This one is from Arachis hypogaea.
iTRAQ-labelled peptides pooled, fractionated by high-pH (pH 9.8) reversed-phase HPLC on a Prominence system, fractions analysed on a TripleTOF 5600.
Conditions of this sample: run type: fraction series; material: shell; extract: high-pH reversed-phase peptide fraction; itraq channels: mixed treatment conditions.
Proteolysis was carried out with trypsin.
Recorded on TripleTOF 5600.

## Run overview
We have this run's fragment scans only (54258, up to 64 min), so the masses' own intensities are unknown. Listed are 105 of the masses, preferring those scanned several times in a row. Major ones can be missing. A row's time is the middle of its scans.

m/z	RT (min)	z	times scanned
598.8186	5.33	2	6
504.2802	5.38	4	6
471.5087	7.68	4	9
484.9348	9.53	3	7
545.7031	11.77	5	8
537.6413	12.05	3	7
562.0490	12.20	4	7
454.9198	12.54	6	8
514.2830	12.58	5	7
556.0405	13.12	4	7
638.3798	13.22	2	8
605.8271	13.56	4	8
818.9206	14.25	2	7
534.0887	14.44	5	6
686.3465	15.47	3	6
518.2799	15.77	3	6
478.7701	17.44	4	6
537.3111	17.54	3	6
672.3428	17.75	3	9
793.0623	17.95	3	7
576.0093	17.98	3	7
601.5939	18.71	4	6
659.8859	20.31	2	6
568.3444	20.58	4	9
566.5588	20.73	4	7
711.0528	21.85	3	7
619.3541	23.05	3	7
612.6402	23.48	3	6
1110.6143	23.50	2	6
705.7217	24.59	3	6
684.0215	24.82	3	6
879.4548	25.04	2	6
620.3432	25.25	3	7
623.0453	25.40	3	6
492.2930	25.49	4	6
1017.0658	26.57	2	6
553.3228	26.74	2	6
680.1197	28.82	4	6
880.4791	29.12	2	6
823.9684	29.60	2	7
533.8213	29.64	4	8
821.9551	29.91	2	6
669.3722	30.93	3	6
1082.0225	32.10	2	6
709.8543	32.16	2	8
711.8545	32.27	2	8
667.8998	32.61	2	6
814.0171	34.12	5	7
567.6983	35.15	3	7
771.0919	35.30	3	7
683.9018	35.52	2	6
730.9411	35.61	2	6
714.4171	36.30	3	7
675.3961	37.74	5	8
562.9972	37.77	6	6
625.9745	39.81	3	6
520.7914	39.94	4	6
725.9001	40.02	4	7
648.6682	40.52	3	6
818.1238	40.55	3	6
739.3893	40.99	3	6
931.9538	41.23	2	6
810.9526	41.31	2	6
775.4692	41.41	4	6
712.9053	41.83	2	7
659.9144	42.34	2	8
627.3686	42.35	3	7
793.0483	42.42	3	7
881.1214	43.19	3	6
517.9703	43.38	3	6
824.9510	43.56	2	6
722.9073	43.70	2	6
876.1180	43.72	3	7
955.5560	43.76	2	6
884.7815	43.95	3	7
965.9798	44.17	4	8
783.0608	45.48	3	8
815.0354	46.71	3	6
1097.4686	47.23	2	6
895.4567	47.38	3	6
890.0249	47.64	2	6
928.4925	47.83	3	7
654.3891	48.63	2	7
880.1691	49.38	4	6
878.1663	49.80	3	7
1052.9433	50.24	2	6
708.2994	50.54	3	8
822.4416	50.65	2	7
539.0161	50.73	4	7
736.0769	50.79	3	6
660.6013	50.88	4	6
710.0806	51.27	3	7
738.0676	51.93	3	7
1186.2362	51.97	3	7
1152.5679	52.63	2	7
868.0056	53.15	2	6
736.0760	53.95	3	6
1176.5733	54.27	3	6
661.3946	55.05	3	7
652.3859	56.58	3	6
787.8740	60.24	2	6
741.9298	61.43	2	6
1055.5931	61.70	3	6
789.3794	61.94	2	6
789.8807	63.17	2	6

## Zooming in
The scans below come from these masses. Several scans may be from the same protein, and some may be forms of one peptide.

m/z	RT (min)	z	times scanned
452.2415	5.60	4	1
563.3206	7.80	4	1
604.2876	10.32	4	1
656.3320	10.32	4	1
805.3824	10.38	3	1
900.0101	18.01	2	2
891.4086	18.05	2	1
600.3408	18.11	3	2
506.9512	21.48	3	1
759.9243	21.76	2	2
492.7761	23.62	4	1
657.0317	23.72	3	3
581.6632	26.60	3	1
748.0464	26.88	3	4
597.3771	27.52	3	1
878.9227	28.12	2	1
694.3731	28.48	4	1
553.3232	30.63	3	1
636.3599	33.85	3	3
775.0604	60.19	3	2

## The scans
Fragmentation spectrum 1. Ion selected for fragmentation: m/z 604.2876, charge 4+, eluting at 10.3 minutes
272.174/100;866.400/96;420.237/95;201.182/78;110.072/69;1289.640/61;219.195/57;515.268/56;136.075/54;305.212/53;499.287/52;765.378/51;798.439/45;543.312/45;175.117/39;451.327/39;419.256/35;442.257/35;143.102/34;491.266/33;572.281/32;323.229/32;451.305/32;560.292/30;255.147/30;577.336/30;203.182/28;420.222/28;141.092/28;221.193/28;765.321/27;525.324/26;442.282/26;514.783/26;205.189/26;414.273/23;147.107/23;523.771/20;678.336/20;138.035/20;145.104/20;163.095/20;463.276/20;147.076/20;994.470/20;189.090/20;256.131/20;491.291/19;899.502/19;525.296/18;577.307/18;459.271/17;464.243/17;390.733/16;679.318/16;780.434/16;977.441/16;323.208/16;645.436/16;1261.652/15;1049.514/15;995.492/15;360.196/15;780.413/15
Marked peaks: 175.117 -> y1; 272.174 -> y2; 866.400 -> y7; 994.470 -> y8; 543.312 -> b2; 798.439 -> b5; 1289.640 -> b9; 255.147 -> y2-NH3; 977.441 -> y8-NH3; 780.434 -> b5-H2O; 514.783 -> b7-H2O++; 572.281 -> b8-NH3++; 414.273 -> a1; 1261.652 -> a9; 256.131 -> internal TPG; 110.072 -> imm. H; 136.075 -> imm. Y; 305.212 -> intact tag
Interpretation: (+304.21)-HTPGTFTNEMQTSYNEPR
Estimated confidence: 0.90
From: Small ribosomal subunit protein uS2 (Ahy_A02g009225, A0A445EGE9)

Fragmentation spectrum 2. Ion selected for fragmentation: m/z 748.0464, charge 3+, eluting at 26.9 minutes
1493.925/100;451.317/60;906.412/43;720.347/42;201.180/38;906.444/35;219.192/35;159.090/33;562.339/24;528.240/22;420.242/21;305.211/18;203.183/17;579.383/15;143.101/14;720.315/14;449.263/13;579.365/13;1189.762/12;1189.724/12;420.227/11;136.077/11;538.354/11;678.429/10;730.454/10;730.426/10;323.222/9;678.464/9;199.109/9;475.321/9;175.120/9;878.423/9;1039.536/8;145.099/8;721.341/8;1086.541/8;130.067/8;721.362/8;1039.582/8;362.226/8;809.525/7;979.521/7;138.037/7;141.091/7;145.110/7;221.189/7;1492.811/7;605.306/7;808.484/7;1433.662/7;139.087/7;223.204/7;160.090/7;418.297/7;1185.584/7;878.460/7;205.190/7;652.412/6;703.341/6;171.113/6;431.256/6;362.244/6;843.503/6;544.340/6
Marked peaks: 451.317 -> y1; 579.383 -> y2; 1039.536 -> y6; 420.242 -> b1; 720.347 -> b4; 906.412 -> b5; 1433.662 -> b10; 562.339 -> y2-NH3; 1185.584 -> b8-H2O; 449.263 -> a2; 159.090 -> imm. W; 305.211 -> intact tag
Interpretation: (+304.21)-N(+0.98)GQDWPTVDDMVQK(+304.21)
Estimated confidence: 0.99
From: PI-PLC X domain-containing protein (Ahy_B05g079574, A0A444ZA86)

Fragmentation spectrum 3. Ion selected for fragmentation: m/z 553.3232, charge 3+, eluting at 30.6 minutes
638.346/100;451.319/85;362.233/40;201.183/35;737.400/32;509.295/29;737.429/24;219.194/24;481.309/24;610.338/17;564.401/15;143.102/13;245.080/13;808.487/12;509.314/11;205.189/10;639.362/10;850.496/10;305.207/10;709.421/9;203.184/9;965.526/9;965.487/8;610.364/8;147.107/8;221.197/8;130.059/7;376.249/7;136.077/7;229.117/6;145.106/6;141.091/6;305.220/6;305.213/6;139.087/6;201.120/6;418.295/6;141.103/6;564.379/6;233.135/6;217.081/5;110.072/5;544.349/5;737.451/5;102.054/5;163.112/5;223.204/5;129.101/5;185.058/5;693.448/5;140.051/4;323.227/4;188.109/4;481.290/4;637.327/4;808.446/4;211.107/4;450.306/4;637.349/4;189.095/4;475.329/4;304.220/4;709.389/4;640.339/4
Marked peaks: 451.319 -> y1; 564.401 -> y2; 693.448 -> y3; 808.487 -> y4; 362.233 -> b1; 509.295 -> b2; 638.346 -> b3; 737.400 -> b4; 850.496 -> b5; 965.526 -> b6; 481.309 -> a2; 610.338 -> a3; 709.421 -> a4; 211.107 -> internal EV-H2O; 229.117 -> internal EV; 102.054 -> imm. E; 305.213 -> intact tag
Interpretation: (+304.21)-GFEVIDEIK(+304.21)
Estimated confidence: 0.99
From: Uncharacterized protein (Ahy_B06g079862, A0A444YGB9)

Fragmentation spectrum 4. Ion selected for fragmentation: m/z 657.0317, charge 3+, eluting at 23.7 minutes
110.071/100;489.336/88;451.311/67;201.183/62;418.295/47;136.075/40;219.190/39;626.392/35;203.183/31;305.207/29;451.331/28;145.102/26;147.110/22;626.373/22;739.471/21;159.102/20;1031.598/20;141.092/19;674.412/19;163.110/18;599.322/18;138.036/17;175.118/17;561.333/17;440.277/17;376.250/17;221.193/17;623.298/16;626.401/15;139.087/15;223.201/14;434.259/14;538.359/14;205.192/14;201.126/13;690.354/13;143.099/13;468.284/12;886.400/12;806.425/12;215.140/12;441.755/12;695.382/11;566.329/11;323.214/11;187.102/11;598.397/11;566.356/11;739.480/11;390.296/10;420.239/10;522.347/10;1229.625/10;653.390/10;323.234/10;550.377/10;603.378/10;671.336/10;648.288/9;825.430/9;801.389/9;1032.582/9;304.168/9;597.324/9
Marked peaks: 451.311 -> y1; 566.356 -> y2; 695.382 -> y3; 1229.625 -> y7; 418.295 -> b1; 489.336 -> b2; 626.392 -> b3; 739.480 -> b4; 1031.598 -> b6; 806.425 -> y4-H2O; 390.296 -> a1; 598.397 -> a3; 110.071 -> imm. H; 136.075 -> imm. Y
Interpretation: (+304.21)-LAHLYEIEEDK(+304.21) via the M+1 peak
Estimated confidence: 0.99
From: Alpha-mannosidase (Ahy_A06g029472, A0A445CTG4)

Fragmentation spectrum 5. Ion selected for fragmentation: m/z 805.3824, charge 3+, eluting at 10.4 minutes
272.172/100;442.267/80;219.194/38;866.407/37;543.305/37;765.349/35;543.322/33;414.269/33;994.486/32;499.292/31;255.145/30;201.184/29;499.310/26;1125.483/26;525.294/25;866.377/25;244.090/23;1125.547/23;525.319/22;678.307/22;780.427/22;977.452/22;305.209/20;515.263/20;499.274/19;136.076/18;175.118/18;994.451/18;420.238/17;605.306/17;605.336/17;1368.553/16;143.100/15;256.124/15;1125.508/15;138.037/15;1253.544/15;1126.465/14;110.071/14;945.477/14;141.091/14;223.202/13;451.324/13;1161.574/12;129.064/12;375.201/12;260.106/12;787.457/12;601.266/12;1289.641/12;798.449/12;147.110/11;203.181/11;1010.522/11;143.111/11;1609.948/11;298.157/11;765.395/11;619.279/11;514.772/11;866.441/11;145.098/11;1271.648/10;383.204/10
Same neutral mass as scan 1, in a different charge state and at about the same time. The peaks in common include that scan's b2, b5, b9, y1, y2, y7 and y8.
Marked peaks: 175.118 -> y1; 272.172 -> y2; 515.263 -> y4; 765.349 -> y6; 866.407 -> y7; 994.451 -> y8; 1125.508 -> y9; 442.267 -> b1; 543.322 -> b2; 798.449 -> b5; 1289.641 -> b9; 255.145 -> y2-NH3; 383.204 -> y3-H2O; 525.319 -> b2-H2O; 780.427 -> b5-H2O; 514.772 -> b7-H2O++; 1271.648 -> b9-H2O; 414.269 -> a1; 244.090 -> internal NE; 260.106 -> internal MQ; 110.071 -> imm. H; 136.076 -> imm. Y
Interpretation: (+304.21)-HTPGTFTNEMQTSYNEPR
Estimated confidence: 0.98
From: Small ribosomal subunit protein uS2 (Ahy_A02g009225, A0A445EGE9)

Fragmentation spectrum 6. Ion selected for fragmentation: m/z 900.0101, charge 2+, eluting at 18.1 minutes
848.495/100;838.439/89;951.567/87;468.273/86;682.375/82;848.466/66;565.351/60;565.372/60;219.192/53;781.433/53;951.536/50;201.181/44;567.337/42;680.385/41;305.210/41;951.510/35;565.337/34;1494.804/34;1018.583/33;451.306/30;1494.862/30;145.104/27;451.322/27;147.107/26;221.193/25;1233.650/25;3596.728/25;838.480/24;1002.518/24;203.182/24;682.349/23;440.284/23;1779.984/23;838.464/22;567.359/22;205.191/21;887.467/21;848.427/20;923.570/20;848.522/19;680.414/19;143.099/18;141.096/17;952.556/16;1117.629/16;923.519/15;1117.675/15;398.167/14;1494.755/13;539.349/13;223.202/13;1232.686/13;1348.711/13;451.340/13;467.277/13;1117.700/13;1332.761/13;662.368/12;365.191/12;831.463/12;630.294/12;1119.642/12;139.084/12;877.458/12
Marked peaks: 451.322 -> y1; 565.351 -> y2; 680.385 -> y3; 848.466 -> y5; 1018.583 -> y7; 1232.686 -> y9; 468.273 -> b1; 567.337 -> b2; 682.375 -> b3; 781.433 -> b4; 838.464 -> b5; 951.536 -> b6; 1119.642 -> b8; 1348.711 -> b10; 831.463 -> y5-NH3; 440.284 -> a1; 539.349 -> a2; 398.167 -> internal PAN(+0.98)N; 305.210 -> intact tag
Interpretation: (+304.21)-YVN(+0.98)VGIPAN(+0.98)NK(+304.21)
Estimated confidence: 0.95
From: Small ribosomal subunit protein uS2 (Ahy_A02g009225, A0A445EGE9)

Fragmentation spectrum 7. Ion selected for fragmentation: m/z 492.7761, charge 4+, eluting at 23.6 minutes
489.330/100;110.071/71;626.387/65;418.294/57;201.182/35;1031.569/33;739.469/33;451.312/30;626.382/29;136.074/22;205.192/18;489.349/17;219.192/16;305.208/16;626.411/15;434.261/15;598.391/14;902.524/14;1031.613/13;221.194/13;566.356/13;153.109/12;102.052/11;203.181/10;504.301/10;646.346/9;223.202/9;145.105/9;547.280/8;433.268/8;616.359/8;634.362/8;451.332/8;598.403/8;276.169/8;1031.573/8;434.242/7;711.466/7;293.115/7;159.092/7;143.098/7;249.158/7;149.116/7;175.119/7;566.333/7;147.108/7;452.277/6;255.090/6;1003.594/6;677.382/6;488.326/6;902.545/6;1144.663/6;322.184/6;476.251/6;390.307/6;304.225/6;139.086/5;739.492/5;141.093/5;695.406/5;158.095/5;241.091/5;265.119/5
Marked peaks: 451.312 -> y1; 566.333 -> y2; 418.294 -> b1; 489.330 -> b2; 626.387 -> b3; 739.469 -> b4; 902.545 -> b5; 1031.573 -> b6; 1144.663 -> b7; 677.382 -> y3-H2O; 390.307 -> a1; 598.403 -> a3; 322.184 -> internal AHL; 110.071 -> imm. H; 136.074 -> imm. Y; 305.208 -> intact tag
Interpretation: (+304.21)-LAHLYEIEEDK(+304.21)
Estimated confidence: 0.99
From: Alpha-mannosidase (Ahy_A06g029472, A0A445CTG4)

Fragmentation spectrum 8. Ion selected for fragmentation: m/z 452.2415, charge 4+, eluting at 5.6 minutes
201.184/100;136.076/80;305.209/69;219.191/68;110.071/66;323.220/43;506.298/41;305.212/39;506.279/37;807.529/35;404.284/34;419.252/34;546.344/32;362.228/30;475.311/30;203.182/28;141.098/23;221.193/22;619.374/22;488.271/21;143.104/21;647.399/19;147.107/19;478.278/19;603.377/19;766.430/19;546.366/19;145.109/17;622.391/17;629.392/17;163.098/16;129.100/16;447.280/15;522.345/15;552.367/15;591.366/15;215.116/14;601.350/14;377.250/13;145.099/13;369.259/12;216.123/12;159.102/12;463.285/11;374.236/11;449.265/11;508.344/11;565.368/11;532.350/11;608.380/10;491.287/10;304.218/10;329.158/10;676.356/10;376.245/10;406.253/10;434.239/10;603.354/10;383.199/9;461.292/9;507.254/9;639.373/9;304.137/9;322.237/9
Marked peaks: 508.344 -> y2; 565.368 -> y3; 622.391 -> y4; 766.430 -> y6; 362.228 -> b1; 419.252 -> b2; 506.279 -> b3; 619.374 -> b4; 488.271 -> b3-H2O; 601.350 -> b4-H2O; 136.076 -> imm. Y; 305.212 -> intact tag
Interpretation: (+304.21)-GGSISGGGYGSGGGK(+304.21)
Estimated confidence: 0.99
From: Keratin, type II cytoskeletal 2 epidermal (KRT2, P35908, Homo sapiens) (or a close relative), a common contaminant

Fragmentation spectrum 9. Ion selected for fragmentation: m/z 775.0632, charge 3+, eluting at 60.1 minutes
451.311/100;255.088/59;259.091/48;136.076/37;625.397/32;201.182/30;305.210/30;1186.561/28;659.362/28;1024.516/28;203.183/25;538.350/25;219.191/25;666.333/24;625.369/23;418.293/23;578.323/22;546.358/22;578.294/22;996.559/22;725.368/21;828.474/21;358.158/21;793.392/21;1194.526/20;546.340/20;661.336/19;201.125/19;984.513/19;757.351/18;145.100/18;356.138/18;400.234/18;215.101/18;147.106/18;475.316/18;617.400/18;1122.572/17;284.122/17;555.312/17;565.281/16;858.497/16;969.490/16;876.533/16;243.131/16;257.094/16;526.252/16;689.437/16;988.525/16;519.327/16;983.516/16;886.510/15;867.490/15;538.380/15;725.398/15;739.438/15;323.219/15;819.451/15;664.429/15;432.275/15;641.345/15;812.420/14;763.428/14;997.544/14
Marked peaks: no assignments
Interpretation: no peptide assigned

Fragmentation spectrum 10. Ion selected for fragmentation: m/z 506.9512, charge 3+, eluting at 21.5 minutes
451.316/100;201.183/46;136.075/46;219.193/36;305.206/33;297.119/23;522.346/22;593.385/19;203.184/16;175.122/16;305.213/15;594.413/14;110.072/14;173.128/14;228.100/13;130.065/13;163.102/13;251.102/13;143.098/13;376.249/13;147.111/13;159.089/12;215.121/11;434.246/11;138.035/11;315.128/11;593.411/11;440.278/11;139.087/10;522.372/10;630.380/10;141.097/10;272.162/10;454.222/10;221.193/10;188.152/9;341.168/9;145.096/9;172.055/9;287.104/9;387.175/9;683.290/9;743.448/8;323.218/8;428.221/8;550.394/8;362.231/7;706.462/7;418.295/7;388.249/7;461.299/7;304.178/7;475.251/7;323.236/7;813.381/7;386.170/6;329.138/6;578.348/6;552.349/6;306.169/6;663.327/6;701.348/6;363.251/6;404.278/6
Marked peaks: 451.316 -> y1; 522.346 -> y2; 593.385 -> y3; 228.100 -> b2; 315.128 -> b3; 428.221 -> b4; 813.381 -> b8; 297.119 -> b3-H2O; 305.213 -> intact tag
Interpretation: (+42.01)-ANSIDGNVLAAK(+304.21)
Estimated confidence: 0.99
From: 2-hydroxyacyl-CoA lyase (Ahy_B05g074426, A0A444YYV3)

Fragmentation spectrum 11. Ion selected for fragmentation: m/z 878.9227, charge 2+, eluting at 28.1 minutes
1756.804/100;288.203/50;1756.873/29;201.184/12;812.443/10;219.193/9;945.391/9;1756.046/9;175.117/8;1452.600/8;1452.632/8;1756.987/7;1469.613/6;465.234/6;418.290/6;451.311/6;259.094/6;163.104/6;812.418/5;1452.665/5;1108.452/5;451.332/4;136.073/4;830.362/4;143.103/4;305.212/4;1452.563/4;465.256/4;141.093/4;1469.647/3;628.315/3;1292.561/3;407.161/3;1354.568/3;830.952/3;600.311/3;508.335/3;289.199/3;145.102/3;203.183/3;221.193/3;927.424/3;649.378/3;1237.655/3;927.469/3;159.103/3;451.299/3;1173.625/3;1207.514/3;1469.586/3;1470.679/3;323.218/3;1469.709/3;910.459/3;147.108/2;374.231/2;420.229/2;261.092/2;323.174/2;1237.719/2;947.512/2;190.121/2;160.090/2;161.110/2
Marked peaks: 175.117 -> y1; 288.203 -> y2; 649.378 -> y5; 812.418 -> y6; 927.469 -> y7; 1292.561 -> y10; 465.234 -> b1; 628.315 -> b2; 830.362 -> b4; 945.391 -> b5; 1108.452 -> b6; 1207.514 -> b7; 1354.568 -> b8; 1469.613 -> b9; 600.311 -> a2; 1756.804 -> precursor; 136.073 -> imm. Y; 305.212 -> intact tag
Interpretation: (+304.21)-C(+57.02)YSDDYVFDIR
Estimated confidence: 0.90
From: Serine carboxypeptidase-like (Ahy_A02g007121, A0A445EBI8)

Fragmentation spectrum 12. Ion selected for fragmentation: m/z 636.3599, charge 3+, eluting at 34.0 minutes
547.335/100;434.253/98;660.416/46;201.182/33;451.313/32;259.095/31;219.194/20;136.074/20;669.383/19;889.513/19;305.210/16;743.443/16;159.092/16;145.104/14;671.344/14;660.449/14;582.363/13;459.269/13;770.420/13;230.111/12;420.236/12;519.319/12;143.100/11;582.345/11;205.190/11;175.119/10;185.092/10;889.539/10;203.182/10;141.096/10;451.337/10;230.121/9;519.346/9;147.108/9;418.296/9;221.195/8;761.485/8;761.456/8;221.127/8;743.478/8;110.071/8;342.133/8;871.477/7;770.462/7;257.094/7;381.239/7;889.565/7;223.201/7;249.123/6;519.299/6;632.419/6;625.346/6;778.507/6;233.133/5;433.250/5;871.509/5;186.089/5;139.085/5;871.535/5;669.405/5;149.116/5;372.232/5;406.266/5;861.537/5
Marked peaks: 451.313 -> y1; 582.363 -> y2; 669.383 -> y3; 770.420 -> y4; 871.477 -> y5; 434.253 -> b1; 547.335 -> b2; 660.416 -> b3; 761.456 -> b4; 889.539 -> b5; 743.443 -> b4-H2O; 871.509 -> b5-H2O; 406.266 -> a1; 519.346 -> a2; 632.419 -> a3; 221.127 -> internal FT-CO; 230.111 -> internal TQ; 249.123 -> internal FT; 305.210 -> intact tag
Interpretation: (+304.21)-ELITQFTTSMK(+304.21)
Estimated confidence: 0.99
From: Alpha-mannosidase (Ahy_A06g029472, A0A445CTG4)

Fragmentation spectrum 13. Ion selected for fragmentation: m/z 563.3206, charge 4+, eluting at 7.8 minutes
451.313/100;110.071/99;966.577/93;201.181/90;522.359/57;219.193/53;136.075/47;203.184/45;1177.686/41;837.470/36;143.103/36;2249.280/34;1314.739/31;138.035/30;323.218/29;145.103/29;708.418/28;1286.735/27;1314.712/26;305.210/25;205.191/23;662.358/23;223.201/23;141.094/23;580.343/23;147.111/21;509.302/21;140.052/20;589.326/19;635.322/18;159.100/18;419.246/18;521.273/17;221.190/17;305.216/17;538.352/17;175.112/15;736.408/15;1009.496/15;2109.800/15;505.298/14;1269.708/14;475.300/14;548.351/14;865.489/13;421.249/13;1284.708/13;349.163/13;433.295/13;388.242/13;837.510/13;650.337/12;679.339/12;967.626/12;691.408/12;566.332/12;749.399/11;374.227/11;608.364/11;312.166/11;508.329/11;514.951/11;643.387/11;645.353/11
Marked peaks: 451.313 -> y1; 522.359 -> y2; 837.470 -> y4; 419.246 -> y4++; 1284.708 -> y8; 966.577 -> b3; 1177.686 -> b5; 1314.739 -> b6; 514.951 -> b8+++; 691.408 -> y3-NH3; 580.343 -> b5-H2O++; 1286.735 -> a6; 349.163 -> internal PNH; 110.071 -> imm. H
Interpretation: (+304.21)-NK(+304.21)DPNHVEWAK(+304.21)
Estimated confidence: 0.99
From: Adenylyl cyclase-associated protein (Ahy_A07g035569, A0A445CE54)

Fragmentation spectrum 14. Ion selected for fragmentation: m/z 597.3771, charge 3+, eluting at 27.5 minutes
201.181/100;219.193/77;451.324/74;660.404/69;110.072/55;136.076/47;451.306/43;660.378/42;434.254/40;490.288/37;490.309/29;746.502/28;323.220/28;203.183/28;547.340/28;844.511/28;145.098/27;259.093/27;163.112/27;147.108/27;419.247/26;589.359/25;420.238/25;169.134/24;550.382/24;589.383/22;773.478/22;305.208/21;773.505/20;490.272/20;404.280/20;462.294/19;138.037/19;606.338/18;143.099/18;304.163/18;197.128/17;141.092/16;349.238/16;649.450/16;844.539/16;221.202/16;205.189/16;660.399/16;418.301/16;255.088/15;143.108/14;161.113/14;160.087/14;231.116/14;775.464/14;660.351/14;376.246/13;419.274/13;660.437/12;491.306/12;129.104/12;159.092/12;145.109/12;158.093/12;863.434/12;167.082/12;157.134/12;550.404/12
Marked peaks: 550.382 -> y2; 649.450 -> y3; 746.502 -> y4; 419.247 -> b1; 490.288 -> b2; 589.359 -> b3; 660.399 -> b4; 773.478 -> b5; 844.511 -> b6; 462.294 -> a2; 305.208 -> intact tag
Interpretation: (+304.21)-NAVALALSPVVK(+304.21)
Estimated confidence: 0.90
From: Zeta-carotene desaturase (Ahy_A09g044218, A0A445BJQ8)

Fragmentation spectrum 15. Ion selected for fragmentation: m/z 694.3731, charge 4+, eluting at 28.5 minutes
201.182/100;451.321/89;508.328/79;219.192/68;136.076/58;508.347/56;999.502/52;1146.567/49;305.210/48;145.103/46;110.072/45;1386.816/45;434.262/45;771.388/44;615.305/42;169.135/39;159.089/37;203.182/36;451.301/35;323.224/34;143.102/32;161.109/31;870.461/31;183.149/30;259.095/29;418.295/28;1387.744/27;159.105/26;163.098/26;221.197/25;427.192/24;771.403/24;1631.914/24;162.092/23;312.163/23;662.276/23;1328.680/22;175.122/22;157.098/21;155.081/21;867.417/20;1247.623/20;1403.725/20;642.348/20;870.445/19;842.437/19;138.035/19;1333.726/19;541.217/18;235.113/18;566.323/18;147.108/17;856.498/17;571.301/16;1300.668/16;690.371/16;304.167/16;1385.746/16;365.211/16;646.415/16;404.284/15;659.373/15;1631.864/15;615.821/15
Marked peaks: 451.321 -> y1; 508.347 -> y2; 434.262 -> b1; 642.348 -> b3; 771.388 -> b4; 870.461 -> b5; 999.502 -> b6; 1146.567 -> b7; 1247.623 -> b8; 1403.725 -> b10; 615.305 -> b8-H2O++; 1328.680 -> b9-H2O; 1387.744 -> precursor++; 110.072 -> imm. H
Interpretation: (+304.21)-EHAEVEFTVGPIPVDDNIGK(+304.21)
Estimated confidence: 0.99
From: Alpha-mannosidase (Ahy_A06g029472, A0A445CTG4)

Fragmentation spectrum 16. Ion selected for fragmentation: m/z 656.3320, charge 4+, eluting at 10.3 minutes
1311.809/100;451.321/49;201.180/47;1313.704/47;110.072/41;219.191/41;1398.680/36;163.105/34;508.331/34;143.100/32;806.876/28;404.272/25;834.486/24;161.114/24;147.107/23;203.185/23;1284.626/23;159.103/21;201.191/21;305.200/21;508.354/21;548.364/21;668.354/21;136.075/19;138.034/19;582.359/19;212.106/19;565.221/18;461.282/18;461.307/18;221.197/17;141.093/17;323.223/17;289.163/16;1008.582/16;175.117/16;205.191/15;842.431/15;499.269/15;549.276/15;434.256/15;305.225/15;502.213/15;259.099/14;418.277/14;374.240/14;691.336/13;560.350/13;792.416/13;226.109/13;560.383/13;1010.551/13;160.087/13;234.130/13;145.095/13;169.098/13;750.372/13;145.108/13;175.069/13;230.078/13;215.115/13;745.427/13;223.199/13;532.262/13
Marked peaks: 451.321 -> y1; 508.331 -> y2; 1010.551 -> y7; 461.307 -> b2; 834.486 -> b5; 1284.626 -> b9; 1398.680 -> b10; 806.876 -> b12++; 691.336 -> b10-NH3++; 110.072 -> imm. H; 136.075 -> imm. Y
Interpretation: (+304.21)-VGVHHYDGN(+0.98)NVDLGTAC(+57.02)GK(+304.21)
Estimated confidence: 0.25
Not ruled out: (+304.21)-VGVHHYDGNN(+0.98)VDLGTAC(+57.02)GK(+304.21) 0.10
The fragments leave the site open.
From: Ribosomal protein eL8/eL30/eS12/Gadd45 domain-containing protein (Ahy_A08g040083, A0A445BY51), if the peptide is right

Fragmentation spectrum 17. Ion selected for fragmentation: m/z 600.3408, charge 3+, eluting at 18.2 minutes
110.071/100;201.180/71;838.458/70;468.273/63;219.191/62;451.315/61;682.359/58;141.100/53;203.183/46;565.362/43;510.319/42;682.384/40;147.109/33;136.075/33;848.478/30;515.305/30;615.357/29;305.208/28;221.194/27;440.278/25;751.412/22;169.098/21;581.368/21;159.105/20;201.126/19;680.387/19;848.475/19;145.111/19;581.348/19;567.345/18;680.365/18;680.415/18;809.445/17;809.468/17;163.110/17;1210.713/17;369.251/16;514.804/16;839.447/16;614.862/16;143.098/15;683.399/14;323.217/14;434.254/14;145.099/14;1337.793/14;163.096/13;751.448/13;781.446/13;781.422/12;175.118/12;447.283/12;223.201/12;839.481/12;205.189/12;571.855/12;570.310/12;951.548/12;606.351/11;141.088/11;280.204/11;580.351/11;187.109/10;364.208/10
The same neutral mass as scan 6, in a different charge state and at about the same time. Recurring here: scan 6's b3, b4, b5, b6, y1, y2, y3 and y5.
Marked peaks: 451.315 -> y1; 565.362 -> y2; 680.387 -> y3; 751.412 -> y4; 848.478 -> y5; 468.273 -> b1; 567.345 -> b2; 682.359 -> b3; 781.446 -> b4; 838.458 -> b5; 951.548 -> b6; 440.278 -> a1; 136.075 -> imm. Y
Interpretation: (+304.21)-YVN(+0.98)VGIPAN(+0.98)NK(+304.21)
Estimated confidence: 0.98
From: Small ribosomal subunit protein uS2 (Ahy_A02g009225, A0A445EGE9)

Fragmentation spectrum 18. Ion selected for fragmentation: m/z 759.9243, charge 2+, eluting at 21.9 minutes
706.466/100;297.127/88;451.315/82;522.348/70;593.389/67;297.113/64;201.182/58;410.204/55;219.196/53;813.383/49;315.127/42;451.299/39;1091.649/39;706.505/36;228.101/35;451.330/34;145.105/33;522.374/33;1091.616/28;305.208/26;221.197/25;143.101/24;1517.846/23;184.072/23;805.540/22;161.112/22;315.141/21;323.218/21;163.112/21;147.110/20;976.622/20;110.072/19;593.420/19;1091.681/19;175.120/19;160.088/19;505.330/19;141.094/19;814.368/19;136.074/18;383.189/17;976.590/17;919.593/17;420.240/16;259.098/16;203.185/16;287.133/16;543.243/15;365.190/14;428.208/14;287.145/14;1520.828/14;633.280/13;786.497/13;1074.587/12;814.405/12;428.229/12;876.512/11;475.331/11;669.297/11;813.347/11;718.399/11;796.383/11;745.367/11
Same neutral mass as scan 10, at another charge and at about the same time. Recurring here: scan 10's b2, b3, b8, y1, y2 and y3.
Marked peaks: 451.315 -> y1; 522.348 -> y2; 593.389 -> y3; 706.466 -> y4; 805.540 -> y5; 919.593 -> y6; 976.622 -> y7; 1091.649 -> y8; 228.101 -> b2; 315.127 -> b3; 428.208 -> b4; 543.243 -> b5; 813.383 -> b8; 505.330 -> y2-NH3; 1074.587 -> y8-NH3; 297.113 -> b3-H2O; 410.204 -> b4-H2O; 287.133 -> a3
Interpretation: (+42.01)-ANSIDGNVLAAK(+304.21)
Estimated confidence: 0.99
From: 2-hydroxyacyl-CoA lyase (Ahy_B05g074426, A0A444YYV3)

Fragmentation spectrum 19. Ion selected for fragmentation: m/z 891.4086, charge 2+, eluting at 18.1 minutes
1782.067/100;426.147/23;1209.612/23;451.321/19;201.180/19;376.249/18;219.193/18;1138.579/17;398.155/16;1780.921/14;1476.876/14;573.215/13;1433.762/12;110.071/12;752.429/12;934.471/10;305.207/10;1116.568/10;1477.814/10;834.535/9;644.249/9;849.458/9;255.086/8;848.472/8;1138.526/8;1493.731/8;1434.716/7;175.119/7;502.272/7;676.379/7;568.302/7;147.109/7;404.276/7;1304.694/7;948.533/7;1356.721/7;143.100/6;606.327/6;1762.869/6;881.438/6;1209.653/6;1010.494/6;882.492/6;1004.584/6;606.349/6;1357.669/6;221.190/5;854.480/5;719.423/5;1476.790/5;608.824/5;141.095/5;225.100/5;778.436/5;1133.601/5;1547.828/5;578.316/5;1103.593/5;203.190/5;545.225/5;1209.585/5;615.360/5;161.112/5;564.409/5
Marked peaks: 175.119 -> y1; 502.272 -> y4; 615.360 -> y5; 752.429 -> y6; 1010.494 -> y8; 1138.579 -> y10; 1209.585 -> y11; 1493.731 -> y13; 426.147 -> b3; 573.215 -> b4; 644.249 -> b5; 398.155 -> a3; 110.071 -> imm. H
Interpretation: (+42.01)-MDHFAGAEEHLAQQR
Estimated confidence: 0.99
From: Protein FAM136A (Ahy_B09g094525, A0A444XBH5)

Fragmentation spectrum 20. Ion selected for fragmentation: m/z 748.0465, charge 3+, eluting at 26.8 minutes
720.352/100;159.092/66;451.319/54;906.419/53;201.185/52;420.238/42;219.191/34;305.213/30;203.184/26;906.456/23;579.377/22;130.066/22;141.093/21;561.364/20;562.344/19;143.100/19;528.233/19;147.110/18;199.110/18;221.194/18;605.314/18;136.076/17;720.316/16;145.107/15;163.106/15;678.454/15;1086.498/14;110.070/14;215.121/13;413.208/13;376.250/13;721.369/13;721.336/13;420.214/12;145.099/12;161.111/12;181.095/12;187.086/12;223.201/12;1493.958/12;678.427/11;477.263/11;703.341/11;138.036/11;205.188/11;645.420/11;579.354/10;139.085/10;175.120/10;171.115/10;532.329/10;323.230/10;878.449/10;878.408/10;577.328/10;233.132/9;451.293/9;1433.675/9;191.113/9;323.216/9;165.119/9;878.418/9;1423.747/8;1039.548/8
Same precursor as scan 2 and at about the same time. Shared peaks include that scan's b1, b4, b5, b10, y1, y2 and y6.
Marked peaks: 451.319 -> y1; 579.377 -> y2; 678.454 -> y3; 1039.548 -> y6; 420.238 -> b1; 477.263 -> b2; 605.314 -> b3; 720.352 -> b4; 906.419 -> b5; 1433.675 -> b10; 561.364 -> y2-H2O; 562.344 -> y2-NH3; 1086.498 -> b7-H2O; 577.328 -> a3; 528.233 -> internal PTVDD; 159.092 -> imm. W; 305.213 -> intact tag
Interpretation: (+304.21)-N(+0.98)GQDWPTVDDMVQK(+304.21)
Estimated confidence: 0.99
From: PI-PLC X domain-containing protein (Ahy_B05g079574, A0A444ZA86)

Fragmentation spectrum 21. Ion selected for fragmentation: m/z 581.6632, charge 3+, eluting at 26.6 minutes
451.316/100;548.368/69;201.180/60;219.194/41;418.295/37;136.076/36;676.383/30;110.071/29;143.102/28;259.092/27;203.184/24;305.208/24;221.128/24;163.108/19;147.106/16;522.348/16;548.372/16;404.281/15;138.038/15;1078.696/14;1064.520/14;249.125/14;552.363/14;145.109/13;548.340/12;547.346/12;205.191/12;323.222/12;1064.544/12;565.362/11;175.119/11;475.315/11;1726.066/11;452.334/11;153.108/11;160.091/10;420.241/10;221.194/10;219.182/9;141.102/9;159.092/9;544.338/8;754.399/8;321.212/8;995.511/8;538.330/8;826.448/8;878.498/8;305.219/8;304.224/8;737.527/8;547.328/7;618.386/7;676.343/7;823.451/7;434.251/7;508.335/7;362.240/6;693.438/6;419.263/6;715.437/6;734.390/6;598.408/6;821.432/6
Marked peaks: 451.316 -> y1; 548.372 -> y2; 418.295 -> b1; 547.346 -> b2; 676.383 -> b3; 823.451 -> b4; 995.511 -> b6; 1064.520 -> b7-H2O
Interpretation: (+304.21)-IEEFDGSLPK(+304.21)
Estimated confidence: 0.99
From: Serine carboxypeptidase-like (Ahy_A02g007121, A0A445EBI8)

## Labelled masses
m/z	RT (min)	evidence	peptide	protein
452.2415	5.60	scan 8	(+304.21)-GGSISGGGYGSGGGK(+304.21)	KRT2 of Homo sapiens (or a close relative), a contaminant
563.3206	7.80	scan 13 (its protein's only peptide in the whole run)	(+304.21)-NK(+304.21)DPNHVEWAK(+304.21)	Adenylyl cyclase-associated protein (A0A445CE54) (rests on one peptide)
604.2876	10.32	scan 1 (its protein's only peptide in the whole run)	(+304.21)-HTPGTFTNEMQTSYNEPR	Small ribosomal subunit protein uS2 (A0A445EGE9) (rests on one peptide)
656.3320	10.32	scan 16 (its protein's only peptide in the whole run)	(+304.21)-VGVHHYDGN(+0.98)NVDLGTAC(+57.02)GK(+304.21) (only a guess)	Ribosomal protein eL8/eL30/eS12/Gadd45 domain-containing protein (A0A445BY51), if the peptide is right (rests on one peptide)
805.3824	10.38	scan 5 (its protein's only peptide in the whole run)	(+304.21)-HTPGTFTNEMQTSYNEPR	Small ribosomal subunit protein uS2 (A0A445EGE9) (rests on one peptide)
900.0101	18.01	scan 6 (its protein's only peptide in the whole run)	(+304.21)-YVN(+0.98)VGIPAN(+0.98)NK(+304.21)	Small ribosomal subunit protein uS2 (A0A445EGE9) (rests on one peptide)
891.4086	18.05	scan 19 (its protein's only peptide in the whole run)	(+42.01)-MDHFAGAEEHLAQQR	Protein FAM136A (A0A444XBH5) (rests on one peptide)
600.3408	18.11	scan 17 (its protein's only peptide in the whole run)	(+304.21)-YVN(+0.98)VGIPAN(+0.98)NK(+304.21)	Small ribosomal subunit protein uS2 (A0A445EGE9) (rests on one peptide)
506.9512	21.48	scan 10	(+42.01)-ANSIDGNVLAAK(+304.21)	2-hydroxyacyl-CoA lyase (A0A444YYV3)
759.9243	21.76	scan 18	(+42.01)-ANSIDGNVLAAK(+304.21)	2-hydroxyacyl-CoA lyase (A0A444YYV3)
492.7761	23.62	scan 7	(+304.21)-LAHLYEIEEDK(+304.21)	Alpha-mannosidase (A0A445CTG4)
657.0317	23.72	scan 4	(+304.21)-LAHLYEIEEDK(+304.21) via the M+1 peak	Alpha-mannosidase (A0A445CTG4)
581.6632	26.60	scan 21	(+304.21)-IEEFDGSLPK(+304.21)	Serine carboxypeptidase-like (A0A445EBI8)
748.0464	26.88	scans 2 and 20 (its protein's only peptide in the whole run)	(+304.21)-N(+0.98)GQDWPTVDDMVQK(+304.21)	PI-PLC X domain-containing protein (A0A444ZA86) (rests on one peptide)
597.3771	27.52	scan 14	(+304.21)-NAVALALSPVVK(+304.21)	Zeta-carotene desaturase (A0A445BJQ8)
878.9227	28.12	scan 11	(+304.21)-C(+57.02)YSDDYVFDIR	Serine carboxypeptidase-like (A0A445EBI8)
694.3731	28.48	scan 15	(+304.21)-EHAEVEFTVGPIPVDDNIGK(+304.21)	Alpha-mannosidase (A0A445CTG4)
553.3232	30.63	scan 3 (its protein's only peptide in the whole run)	(+304.21)-GFEVIDEIK(+304.21)	Uncharacterized protein (A0A444YGB9) (rests on one peptide)
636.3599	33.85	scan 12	(+304.21)-ELITQFTTSMK(+304.21)	Alpha-mannosidase (A0A445CTG4)
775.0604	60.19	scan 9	unknown	-

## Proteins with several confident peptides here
- Scans 1, 5, 6 and 17: 2 peptides of Small ribosomal subunit protein uS2 (Ahy_A02g009225, A0A445EGE9). These scans cover residues 111-128 and 322-332 of its 950 residues.
- Scans 4, 7, 12 and 15: 3 peptides of Alpha-mannosidase (Ahy_A06g029472, A0A445CTG4). These scans cover residues 693-723 and 908-918 of its 1014 residues.
- Scans 11 and 21: 2 peptides of Serine carboxypeptidase-like (Ahy_A02g007121, A0A445EBI8). These scans cover residues 107-116 and 359-369 of its 469 residues.